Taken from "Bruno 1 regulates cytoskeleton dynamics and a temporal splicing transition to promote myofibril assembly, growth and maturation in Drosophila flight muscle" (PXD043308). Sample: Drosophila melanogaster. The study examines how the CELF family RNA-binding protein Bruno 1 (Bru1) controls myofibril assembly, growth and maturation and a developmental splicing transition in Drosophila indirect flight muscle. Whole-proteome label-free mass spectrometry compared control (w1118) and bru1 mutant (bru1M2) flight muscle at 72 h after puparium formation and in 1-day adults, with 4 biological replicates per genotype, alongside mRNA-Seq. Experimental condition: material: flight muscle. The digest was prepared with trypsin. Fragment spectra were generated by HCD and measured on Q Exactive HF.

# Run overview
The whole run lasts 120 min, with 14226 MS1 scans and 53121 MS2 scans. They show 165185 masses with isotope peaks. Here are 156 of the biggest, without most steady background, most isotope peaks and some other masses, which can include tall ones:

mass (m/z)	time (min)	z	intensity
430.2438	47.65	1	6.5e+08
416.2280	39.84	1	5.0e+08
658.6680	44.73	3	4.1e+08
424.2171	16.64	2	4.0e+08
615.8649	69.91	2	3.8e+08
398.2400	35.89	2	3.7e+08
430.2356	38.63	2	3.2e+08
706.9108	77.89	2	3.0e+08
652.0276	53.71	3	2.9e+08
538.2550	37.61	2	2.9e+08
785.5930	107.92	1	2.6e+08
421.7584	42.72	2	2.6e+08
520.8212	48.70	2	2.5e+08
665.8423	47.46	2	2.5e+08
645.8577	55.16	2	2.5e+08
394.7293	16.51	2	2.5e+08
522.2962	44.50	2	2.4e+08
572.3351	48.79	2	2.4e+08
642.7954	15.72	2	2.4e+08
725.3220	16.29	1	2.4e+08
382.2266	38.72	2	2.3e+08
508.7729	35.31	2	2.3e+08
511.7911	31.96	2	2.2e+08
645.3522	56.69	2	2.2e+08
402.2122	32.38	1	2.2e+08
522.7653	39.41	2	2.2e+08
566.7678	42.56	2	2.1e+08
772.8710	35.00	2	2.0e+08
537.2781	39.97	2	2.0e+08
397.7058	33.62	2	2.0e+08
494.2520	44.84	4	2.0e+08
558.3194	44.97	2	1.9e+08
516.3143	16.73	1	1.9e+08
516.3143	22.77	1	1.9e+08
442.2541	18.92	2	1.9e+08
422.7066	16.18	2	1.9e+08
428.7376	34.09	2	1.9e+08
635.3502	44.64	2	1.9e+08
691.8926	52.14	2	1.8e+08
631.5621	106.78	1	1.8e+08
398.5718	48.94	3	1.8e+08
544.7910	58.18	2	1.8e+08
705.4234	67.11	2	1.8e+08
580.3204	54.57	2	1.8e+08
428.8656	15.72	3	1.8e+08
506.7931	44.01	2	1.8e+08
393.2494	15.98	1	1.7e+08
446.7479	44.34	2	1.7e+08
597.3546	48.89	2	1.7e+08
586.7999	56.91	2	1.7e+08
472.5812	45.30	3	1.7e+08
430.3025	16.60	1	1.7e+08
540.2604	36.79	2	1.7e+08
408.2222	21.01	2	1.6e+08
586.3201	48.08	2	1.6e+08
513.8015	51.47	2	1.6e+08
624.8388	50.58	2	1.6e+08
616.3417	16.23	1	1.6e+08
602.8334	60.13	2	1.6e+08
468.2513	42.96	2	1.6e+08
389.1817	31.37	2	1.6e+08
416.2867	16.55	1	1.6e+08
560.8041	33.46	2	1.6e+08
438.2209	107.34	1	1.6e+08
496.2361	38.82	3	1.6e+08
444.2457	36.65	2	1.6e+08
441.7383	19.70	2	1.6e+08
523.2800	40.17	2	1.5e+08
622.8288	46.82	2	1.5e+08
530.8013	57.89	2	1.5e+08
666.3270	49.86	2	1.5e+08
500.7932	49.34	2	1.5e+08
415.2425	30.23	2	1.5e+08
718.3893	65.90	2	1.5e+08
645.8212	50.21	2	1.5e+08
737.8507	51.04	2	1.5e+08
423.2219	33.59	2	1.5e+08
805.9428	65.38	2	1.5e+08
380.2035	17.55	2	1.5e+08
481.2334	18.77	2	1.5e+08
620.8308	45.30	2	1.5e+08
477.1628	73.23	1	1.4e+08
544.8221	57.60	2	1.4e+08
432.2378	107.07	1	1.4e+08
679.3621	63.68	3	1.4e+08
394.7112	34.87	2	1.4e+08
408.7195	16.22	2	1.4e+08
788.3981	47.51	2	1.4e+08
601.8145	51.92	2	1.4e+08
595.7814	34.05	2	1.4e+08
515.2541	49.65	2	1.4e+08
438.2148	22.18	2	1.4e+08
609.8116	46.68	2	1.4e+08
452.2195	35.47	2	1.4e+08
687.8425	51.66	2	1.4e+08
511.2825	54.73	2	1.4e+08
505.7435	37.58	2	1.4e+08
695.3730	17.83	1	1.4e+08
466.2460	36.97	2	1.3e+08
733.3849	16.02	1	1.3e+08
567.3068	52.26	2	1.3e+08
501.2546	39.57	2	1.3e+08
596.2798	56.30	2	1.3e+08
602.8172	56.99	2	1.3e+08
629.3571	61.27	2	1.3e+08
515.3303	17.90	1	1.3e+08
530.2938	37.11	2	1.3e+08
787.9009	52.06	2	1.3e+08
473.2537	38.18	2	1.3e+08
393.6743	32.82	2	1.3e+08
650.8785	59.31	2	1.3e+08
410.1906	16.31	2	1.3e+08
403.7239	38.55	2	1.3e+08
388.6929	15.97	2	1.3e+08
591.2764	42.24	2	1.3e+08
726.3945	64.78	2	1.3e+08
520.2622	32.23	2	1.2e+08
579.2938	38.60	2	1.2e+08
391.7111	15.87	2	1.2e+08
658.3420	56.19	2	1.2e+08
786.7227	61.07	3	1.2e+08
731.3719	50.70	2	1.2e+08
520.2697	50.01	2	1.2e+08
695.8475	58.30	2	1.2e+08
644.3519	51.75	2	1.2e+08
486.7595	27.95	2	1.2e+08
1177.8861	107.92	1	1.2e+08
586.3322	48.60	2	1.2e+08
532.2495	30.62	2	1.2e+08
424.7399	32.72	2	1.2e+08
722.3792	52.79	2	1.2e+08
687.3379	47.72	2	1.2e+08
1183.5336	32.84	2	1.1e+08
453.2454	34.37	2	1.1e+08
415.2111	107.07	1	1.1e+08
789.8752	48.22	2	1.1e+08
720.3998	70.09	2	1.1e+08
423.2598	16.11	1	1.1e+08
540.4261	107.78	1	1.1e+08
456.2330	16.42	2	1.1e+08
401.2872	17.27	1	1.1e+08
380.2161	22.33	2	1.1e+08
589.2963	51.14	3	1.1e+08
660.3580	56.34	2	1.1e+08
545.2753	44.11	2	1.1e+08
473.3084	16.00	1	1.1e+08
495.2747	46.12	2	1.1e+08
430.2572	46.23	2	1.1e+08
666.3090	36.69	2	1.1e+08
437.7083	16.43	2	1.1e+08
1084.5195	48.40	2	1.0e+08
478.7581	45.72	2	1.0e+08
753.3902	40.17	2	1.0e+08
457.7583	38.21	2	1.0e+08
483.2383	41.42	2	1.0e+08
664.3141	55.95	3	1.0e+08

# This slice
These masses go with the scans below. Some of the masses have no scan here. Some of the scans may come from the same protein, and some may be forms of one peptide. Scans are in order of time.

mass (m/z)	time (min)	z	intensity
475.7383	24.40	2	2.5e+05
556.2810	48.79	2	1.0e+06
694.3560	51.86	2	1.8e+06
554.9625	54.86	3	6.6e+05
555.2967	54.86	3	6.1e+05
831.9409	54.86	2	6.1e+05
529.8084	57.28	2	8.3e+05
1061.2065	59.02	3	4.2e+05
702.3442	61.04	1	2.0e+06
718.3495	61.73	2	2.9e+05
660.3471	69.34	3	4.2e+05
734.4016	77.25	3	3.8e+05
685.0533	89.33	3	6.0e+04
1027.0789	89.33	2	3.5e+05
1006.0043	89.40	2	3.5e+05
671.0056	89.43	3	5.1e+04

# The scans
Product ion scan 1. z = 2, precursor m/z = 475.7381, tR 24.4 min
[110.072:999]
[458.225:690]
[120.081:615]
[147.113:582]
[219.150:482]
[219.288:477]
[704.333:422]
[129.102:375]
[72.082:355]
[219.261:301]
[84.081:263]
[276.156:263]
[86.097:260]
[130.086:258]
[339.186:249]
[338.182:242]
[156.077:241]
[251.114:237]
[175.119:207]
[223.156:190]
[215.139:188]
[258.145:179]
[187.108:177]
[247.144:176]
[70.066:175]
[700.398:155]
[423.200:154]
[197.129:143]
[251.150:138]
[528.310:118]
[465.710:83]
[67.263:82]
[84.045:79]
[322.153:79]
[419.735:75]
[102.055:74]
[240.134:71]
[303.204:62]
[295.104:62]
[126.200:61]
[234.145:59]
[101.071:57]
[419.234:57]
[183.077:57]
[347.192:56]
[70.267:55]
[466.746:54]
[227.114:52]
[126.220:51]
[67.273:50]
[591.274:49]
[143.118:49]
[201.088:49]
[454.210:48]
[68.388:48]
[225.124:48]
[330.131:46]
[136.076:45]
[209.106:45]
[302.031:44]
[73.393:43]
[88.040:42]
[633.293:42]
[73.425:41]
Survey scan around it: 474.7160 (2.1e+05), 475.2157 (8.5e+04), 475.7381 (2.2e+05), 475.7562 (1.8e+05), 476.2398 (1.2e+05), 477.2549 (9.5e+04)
Matched peaks:
175.119  y1 +R
633.293  y5
704.333  y6 +A
247.144  b2 +FV
219.150  a2
240.134  internal VAS-H2O
258.145  internal VAS
72.082  immonium V
84.045  immonium E-H2O
101.071  immonium Q
102.055  immonium E
120.081  immonium F
Putative peptide: FVASQNER
Estimated confidence: 40%
Source protein: Ras modification protein ERF4 (Dmel\CG5447, A0A0B4KH14), if the peptide is right

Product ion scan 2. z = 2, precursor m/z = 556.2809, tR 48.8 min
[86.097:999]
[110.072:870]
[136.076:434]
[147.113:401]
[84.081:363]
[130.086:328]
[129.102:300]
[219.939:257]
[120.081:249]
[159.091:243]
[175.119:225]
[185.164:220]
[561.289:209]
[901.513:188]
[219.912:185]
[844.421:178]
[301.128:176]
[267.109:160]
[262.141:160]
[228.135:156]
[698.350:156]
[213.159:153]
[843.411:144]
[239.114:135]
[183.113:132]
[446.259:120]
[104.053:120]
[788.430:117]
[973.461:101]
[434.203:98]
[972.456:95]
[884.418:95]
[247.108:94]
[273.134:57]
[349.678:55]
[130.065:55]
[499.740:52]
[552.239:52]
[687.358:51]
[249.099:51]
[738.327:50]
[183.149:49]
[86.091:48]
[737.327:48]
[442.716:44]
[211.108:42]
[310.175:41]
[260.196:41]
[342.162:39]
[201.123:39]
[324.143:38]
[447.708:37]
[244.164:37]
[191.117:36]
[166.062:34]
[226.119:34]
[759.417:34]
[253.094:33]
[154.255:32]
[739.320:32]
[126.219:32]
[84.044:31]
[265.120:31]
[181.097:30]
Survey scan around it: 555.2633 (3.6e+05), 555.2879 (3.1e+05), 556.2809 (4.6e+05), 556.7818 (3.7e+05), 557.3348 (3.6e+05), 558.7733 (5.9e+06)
Matched peaks:
147.113  y1 +K
262.141  y2 +D
446.259  y4 +AL
561.289  y5 +D
698.350  y6 +H
349.678  y6++
884.418  y7 +W
442.716  y7++
499.740  y8++ +N
228.135  b2 +LN
737.327  b6
129.102  y1-H2O
130.086  y1-NH3
434.203  y7-NH3++
211.108  b2-NH3
253.094  internal HD
273.134  internal NW-CO
301.128  internal NW
84.081  immonium K-NH3
86.097  immonium L/I
110.072  immonium H
159.091  immonium W
Putative peptide: LNWHDALDK
Estimated confidence: 99%
Source protein: Uncharacterized protein, isoform C (CK02422a, A1Z8L7)

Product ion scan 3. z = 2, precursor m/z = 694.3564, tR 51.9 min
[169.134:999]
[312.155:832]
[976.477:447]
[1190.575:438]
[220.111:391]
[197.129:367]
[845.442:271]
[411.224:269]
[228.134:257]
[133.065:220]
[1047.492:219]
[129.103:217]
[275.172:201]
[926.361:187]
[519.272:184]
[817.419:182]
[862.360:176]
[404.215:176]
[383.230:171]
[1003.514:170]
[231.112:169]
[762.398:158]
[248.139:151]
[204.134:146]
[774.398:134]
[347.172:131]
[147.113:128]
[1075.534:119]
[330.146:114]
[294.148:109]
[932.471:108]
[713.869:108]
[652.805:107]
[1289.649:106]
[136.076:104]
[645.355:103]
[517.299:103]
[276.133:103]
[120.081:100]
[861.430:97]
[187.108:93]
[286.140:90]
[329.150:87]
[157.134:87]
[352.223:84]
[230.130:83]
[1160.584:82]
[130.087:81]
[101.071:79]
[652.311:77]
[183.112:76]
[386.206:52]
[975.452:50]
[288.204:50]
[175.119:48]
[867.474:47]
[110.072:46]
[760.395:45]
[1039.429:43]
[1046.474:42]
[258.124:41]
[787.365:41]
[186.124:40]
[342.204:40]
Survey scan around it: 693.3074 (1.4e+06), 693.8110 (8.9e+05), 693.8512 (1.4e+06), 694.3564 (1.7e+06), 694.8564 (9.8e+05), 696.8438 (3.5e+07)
Matched peaks:
147.113  y1 +K
519.272  y5
861.430  y8 +NEV
932.471  y9 +A
1047.492  y10 +D
1160.584  y11 +L
228.134  b2 +IN
129.103  y1-H2O
130.087  y1-NH3
Putative peptide: INLDANEVGLSDK
Estimated confidence: 90%
Source protein: IP11040p (Dmel\CG18547, Q9VGF3)
Likely co-fragmented peptide: PVDVMAEQLEAGK (2+, m/z 693.85): b2 197.129, y2 204.134, y3 275.172, b3 312.155, y4 404.215, b4 411.224, y5 517.299, y6 645.355, y7 774.398, y9 976.477, y11 1190.575

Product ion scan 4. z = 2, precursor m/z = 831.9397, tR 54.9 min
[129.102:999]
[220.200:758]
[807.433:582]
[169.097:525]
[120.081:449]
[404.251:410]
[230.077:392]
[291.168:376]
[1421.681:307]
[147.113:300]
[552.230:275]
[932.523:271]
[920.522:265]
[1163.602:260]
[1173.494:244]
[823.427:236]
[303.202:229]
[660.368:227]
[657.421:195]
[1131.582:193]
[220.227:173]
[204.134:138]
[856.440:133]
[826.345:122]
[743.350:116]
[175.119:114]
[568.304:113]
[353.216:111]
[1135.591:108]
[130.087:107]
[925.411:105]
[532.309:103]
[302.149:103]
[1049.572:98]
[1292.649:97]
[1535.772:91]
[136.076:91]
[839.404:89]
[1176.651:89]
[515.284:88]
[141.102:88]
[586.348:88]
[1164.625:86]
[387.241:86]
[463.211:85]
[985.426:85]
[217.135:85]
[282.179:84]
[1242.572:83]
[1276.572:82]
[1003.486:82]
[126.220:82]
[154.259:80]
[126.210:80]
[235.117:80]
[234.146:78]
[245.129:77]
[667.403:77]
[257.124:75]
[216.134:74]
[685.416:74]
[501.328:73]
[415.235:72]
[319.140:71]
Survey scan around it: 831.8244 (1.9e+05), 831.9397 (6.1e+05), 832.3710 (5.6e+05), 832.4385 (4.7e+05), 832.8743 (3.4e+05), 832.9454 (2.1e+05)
Matched peaks:
147.113  y1 +K
234.146  y2 +S
291.168  y3 +G
404.251  y4 +L
532.309  y5 +Q
660.368  y6 +Q
807.433  y7 +F
920.522  y8 +I
1049.572  y9 +E
1163.602  y10 +N
1292.649  y11 +E
1421.681  y12 +E
743.350  b6
856.440  b7 +I
1131.582  b9 +FQ
129.102  y1-H2O
130.087  y1-NH3
216.134  y2-H2O
515.284  y5-NH3
353.216  b3-H2O
839.404  b7-NH3
823.427  precursor-NH3++
257.124  internal QQ
120.081  immonium F
Putative peptide: KLEENEIFQQLGSK
Estimated confidence: 99%
Source protein: Uncharacterized protein, isoform C (CK02422a, A1Z8L7)

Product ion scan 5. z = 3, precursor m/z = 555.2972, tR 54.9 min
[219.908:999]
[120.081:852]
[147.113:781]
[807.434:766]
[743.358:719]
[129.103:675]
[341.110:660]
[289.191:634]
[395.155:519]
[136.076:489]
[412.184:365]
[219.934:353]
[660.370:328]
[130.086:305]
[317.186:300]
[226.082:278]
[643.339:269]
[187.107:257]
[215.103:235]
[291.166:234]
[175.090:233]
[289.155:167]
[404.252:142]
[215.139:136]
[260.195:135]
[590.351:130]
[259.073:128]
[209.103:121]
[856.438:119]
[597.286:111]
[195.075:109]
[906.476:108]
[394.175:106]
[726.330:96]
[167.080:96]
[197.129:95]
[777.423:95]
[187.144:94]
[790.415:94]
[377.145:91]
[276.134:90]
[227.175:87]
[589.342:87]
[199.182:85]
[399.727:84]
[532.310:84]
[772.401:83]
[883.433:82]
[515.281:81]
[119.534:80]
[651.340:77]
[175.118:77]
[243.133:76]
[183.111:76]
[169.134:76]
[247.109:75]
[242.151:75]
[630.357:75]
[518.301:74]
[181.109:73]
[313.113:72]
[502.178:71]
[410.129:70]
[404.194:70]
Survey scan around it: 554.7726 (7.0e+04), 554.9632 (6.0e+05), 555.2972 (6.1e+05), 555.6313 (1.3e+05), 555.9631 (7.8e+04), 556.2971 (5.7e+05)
Matched peaks:
147.113  y1 +K
291.166  y3 +GS
404.252  y4 +L
532.310  y5 +Q
660.370  y6 +Q
807.434  y7 +F
743.358  b6
856.438  b7 +I
129.103  y1-H2O
130.086  y1-NH3
515.281  y5-NH3
643.339  y6-NH3
790.415  y7-NH3
597.286  b5-NH3
726.330  b6-NH3
404.194  internal FQQ
502.178  internal EENE
120.081  immonium F
Putative peptide: KLEENEIFQQLGSK with an M+1 precursor
Estimated confidence: 99%
Source protein: Uncharacterized protein, isoform C (CK02422a, A1Z8L7)

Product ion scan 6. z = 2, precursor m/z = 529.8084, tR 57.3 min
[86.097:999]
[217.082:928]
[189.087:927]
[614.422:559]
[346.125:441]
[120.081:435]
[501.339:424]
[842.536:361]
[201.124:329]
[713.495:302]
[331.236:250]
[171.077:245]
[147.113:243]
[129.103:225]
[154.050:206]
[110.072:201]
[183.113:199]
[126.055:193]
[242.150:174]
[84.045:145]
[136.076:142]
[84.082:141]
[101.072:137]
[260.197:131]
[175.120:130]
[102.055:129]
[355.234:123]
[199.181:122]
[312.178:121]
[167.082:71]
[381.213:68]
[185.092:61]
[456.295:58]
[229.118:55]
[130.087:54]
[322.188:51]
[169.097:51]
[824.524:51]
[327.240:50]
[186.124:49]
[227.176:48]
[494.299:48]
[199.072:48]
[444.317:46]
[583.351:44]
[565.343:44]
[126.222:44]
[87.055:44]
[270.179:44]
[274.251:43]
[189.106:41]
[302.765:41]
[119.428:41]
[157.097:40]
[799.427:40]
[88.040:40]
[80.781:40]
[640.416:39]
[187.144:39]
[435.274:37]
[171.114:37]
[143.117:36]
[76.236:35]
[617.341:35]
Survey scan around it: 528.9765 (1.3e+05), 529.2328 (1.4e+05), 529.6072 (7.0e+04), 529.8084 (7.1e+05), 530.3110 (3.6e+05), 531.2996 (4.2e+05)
Matched peaks:
147.113  y1 +K
260.197  y2 +L
331.236  y3 +A
444.317  y4 +L
501.339  y5 +G
614.422  y6 +L
713.495  y7 +V
842.536  y8 +E
217.082  b2 +SE
346.125  b3 +E
799.427  b8
129.103  y1-H2O
130.087  y1-NH3
824.524  y8-H2O
199.072  b2-H2O
189.087  a2
143.117  internal LG-CO
171.114  internal LG
201.124  internal EV-CO
229.118  internal EV
242.150  internal GLA
270.179  internal VLG
355.234  internal LGLA
84.045  immonium E-H2O
84.082  immonium K-NH3
86.097  immonium L/I
102.055  immonium E
Putative peptide: SEEVLGLALK
Estimated confidence: 99%
Source protein: IP11040p (Dmel\CG18547, Q9VGF3)

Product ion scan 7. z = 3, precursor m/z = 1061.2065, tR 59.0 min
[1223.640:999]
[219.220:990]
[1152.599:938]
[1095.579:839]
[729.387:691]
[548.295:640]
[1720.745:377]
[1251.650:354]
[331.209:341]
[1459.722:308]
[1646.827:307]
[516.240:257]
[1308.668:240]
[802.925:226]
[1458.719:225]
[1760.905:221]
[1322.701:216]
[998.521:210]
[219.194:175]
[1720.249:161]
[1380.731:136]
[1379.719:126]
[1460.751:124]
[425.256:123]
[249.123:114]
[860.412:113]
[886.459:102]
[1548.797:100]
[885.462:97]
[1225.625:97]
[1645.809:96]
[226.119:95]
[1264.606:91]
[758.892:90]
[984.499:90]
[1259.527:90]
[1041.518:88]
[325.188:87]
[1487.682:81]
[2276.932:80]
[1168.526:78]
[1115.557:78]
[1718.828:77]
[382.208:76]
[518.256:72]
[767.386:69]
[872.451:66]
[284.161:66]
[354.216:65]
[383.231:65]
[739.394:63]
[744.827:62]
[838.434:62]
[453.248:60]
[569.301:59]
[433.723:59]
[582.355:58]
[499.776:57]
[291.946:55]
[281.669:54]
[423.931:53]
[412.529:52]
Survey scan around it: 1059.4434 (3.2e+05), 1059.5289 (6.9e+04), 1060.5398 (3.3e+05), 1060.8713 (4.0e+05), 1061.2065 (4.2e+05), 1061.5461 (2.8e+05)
Matched peaks: no assignments
Putative peptide: none found

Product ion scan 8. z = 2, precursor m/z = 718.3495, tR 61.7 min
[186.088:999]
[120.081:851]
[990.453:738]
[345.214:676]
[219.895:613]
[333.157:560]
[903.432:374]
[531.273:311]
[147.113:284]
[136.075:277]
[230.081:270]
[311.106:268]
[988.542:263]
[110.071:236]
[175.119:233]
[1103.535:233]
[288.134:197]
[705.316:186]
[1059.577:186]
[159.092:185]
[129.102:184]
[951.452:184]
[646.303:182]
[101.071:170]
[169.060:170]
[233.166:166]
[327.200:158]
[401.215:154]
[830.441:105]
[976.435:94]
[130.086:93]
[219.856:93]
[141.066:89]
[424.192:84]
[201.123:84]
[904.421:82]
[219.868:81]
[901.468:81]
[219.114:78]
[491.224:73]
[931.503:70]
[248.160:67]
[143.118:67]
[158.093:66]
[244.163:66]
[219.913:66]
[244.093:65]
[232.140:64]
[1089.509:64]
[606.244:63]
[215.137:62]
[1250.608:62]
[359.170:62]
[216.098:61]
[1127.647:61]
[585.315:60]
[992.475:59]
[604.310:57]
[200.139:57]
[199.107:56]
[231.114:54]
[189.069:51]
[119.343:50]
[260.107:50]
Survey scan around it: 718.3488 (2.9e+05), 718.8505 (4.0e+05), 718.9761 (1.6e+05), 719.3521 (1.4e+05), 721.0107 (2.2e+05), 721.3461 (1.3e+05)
Matched peaks:
147.113  y1 +K
248.160  y2 +T
345.214  y3 +P
531.273  y5 +GE
646.303  y6 +D
359.170  y7++ +A
903.432  y8 +W
990.453  y9 +S
1103.535  y10 +L
1250.608  y11 +F
186.088  b2 +AN
333.157  b3 +F
129.102  y1-H2O
130.086  y1-NH3
327.200  y3-H2O
169.060  b2-NH3
158.093  a2
199.107  internal PT
201.123  internal LS
244.093  internal ADG
120.081  immonium F
159.092  immonium W
Putative peptide: ANFLSWADGEPTK
Estimated confidence: 99%
Source protein: Uncharacterized protein, isoform C (CK02422a, A1Z8L7)

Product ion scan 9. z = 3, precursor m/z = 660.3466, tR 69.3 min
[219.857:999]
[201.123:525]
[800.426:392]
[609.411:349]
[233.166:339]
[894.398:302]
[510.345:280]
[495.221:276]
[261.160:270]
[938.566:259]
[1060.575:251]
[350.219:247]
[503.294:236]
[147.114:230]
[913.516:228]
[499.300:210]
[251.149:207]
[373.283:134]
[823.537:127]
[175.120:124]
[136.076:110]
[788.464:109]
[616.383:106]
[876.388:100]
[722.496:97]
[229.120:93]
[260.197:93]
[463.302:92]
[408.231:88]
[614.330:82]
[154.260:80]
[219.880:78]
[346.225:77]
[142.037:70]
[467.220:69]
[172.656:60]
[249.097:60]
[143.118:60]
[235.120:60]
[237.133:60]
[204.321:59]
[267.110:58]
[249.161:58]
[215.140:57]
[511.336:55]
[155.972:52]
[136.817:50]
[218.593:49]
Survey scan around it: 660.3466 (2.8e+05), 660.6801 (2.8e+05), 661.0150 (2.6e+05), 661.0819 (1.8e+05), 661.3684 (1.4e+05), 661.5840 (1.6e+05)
Matched peaks:
147.114  y1 +K
260.197  y2 +L
373.283  y3 +L
510.345  y4 +H
609.411  y5 +V
722.496  y6 +L
823.537  y7 +T
938.566  y8 +D
229.120  b2 +DL
495.221  b4 +EH
894.398  b8
876.388  b8-H2O
201.123  a2
350.219  internal LVH
463.302  internal LVHL
Putative peptide: DLEHPTSNFDTLVHLLK
Estimated confidence: 99%
Source protein: SD03414p (CG13384-RF, E8NH21)

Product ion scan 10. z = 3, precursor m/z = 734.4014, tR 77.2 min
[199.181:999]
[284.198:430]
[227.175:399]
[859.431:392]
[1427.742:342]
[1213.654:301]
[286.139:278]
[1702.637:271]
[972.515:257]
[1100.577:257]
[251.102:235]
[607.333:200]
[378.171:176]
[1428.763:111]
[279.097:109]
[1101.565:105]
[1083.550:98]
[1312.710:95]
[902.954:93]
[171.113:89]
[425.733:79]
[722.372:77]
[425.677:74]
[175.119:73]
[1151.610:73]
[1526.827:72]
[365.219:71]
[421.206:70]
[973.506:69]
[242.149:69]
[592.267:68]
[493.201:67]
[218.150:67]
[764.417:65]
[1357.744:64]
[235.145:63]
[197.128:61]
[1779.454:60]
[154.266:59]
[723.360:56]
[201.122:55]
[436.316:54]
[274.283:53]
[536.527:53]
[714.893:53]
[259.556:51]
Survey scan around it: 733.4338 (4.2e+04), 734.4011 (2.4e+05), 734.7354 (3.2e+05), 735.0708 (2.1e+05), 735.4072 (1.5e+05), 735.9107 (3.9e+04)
Matched peaks:
218.150  y2 +AK
365.219  y3 +F
607.333  y5 +IE
722.372  y6 +D
859.431  y7 +H
972.515  y8 +I
1100.577  y9 +Q
1213.654  y10 +I
1312.710  y11 +V
1427.742  y12 +D
1526.827  y13 +V
902.954  y15++ +DY
227.175  b2 +LL
284.198  b3 +G
201.122  y2-NH3
421.206  y7-H2O++
1083.550  y9-NH3
199.181  a2
171.113  internal LG
242.149  internal IQ
251.102  internal DY-CO
279.097  internal DY
286.139  internal GLD
Putative peptide: LLGLDYVDVIQIHDIEFAK
Estimated confidence: 99%
Source protein: IP11040p (Dmel\CG18547, Q9VGF3)

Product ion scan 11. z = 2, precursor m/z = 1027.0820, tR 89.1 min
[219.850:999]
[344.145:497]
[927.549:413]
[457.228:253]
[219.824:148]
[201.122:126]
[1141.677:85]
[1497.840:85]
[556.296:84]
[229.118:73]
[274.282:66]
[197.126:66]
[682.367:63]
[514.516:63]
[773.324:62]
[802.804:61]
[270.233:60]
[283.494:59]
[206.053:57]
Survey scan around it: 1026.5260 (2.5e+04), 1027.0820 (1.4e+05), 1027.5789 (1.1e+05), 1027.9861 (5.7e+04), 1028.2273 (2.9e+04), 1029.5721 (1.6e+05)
Matched peaks:
927.549  y8
1141.677  y10 +TL
1497.840  y13 +INE
229.118  b2 +DL
344.145  b3 +D
457.228  b4 +I
556.296  b5 +V
201.122  a2
Putative peptide: DLDIVINETLPTLEQLVK
Estimated confidence: 90%
Source protein: IP11040p (Dmel\CG18547, Q9VGF3)

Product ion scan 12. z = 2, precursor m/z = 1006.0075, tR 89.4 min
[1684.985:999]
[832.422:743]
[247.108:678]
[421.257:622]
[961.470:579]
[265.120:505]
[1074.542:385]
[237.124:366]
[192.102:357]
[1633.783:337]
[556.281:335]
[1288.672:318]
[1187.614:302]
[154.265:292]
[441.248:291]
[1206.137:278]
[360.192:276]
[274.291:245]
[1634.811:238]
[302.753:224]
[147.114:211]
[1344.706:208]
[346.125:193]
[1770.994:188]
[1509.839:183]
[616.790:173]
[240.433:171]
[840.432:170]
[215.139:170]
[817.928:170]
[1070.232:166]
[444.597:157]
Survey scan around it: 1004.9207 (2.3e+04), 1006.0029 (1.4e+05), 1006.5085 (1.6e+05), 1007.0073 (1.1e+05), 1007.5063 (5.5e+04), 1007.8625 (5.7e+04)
Matched peaks:
147.114  y1 +K
441.248  y3 +FF
556.281  y4 +D
832.422  y6 +YL
961.470  y7 +E
1074.542  y8 +L
1187.614  y9 +L
1288.672  y10 +T
1633.783  y13 +TDE
265.120  b2 +YT
247.108  b2-H2O
360.192  b3-H2O
237.124  a2
215.139  internal TL
346.125  internal TDE
Putative peptide: YTLTDETLLEYLDFFK
Estimated confidence: 90%
Source protein: IP11040p (Dmel\CG18547, Q9VGF3)

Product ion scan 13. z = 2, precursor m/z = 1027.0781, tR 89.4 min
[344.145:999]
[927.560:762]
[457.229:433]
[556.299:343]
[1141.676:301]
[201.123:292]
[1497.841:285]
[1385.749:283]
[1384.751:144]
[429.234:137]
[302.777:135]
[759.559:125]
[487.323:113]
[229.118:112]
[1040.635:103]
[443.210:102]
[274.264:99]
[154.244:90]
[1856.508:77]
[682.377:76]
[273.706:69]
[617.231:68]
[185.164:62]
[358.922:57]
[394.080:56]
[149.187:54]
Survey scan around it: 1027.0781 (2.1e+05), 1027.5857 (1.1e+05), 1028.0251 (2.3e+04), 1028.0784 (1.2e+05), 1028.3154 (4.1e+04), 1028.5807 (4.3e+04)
Same precursor as scan 11 and at about the same time. Shared peaks include scan 11's b2, b3, b4, b5, y8, y10 and y13.
Matched peaks:
487.323  y4
927.560  y8
1040.635  y9 +L
1141.676  y10 +T
1384.751  y12 +NE
1497.841  y13 +I
229.118  b2 +DL
344.145  b3 +D
457.229  b4 +I
556.299  b5 +V
201.123  a2
429.234  a4
682.377  internal PTLEQL
Putative peptide: DLDIVINETLPTLEQLVK
Estimated confidence: 99%
Source protein: IP11040p (Dmel\CG18547, Q9VGF3)

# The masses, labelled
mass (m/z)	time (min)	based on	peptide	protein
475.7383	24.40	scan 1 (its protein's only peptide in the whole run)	FVASQNER (only a guess)	Ras modification protein ERF4 (A0A0B4KH14), if the peptide is right (rests on one peptide)
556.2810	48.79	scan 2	LNWHDALDK	Uncharacterized protein, isoform C (A1Z8L7)
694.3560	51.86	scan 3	INLDANEVGLSDK	IP11040p (Q9VGF3)
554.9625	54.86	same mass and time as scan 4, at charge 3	KLEENEIFQQLGSK	Uncharacterized protein, isoform C (A1Z8L7)
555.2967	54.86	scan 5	KLEENEIFQQLGSK with an M+1 precursor	Uncharacterized protein, isoform C (A1Z8L7)
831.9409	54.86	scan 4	KLEENEIFQQLGSK	Uncharacterized protein, isoform C (A1Z8L7)
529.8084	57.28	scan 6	SEEVLGLALK	IP11040p (Q9VGF3)
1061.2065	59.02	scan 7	no label	-
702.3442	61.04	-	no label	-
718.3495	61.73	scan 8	ANFLSWADGEPTK	Uncharacterized protein, isoform C (A1Z8L7)
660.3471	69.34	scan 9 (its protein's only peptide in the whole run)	DLEHPTSNFDTLVHLLK	SD03414p (E8NH21) (rests on one peptide)
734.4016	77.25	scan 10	LLGLDYVDVIQIHDIEFAK	IP11040p (Q9VGF3)
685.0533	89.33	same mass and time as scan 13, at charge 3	DLDIVINETLPTLEQLVK	IP11040p (Q9VGF3)
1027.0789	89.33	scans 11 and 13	DLDIVINETLPTLEQLVK	IP11040p (Q9VGF3)
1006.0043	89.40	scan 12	YTLTDETLLEYLDFFK	IP11040p (Q9VGF3)
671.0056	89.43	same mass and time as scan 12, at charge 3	YTLTDETLLEYLDFFK	IP11040p (Q9VGF3)

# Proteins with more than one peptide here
- Scans 2, 4, 5 and 8: 3 peptides of Uncharacterized protein, isoform C (CK02422a, A1Z8L7). These scans cover residues 102-115, 125-133 and 185-197 of its 232 residues.
- Scans 3, 6, 10, 11, 12 and 13: 5 peptides of IP11040p (Dmel\CG18547, Q9VGF3). These scans cover residues 81-90, 131-167, 204-219 and 299-311 of its 345 residues.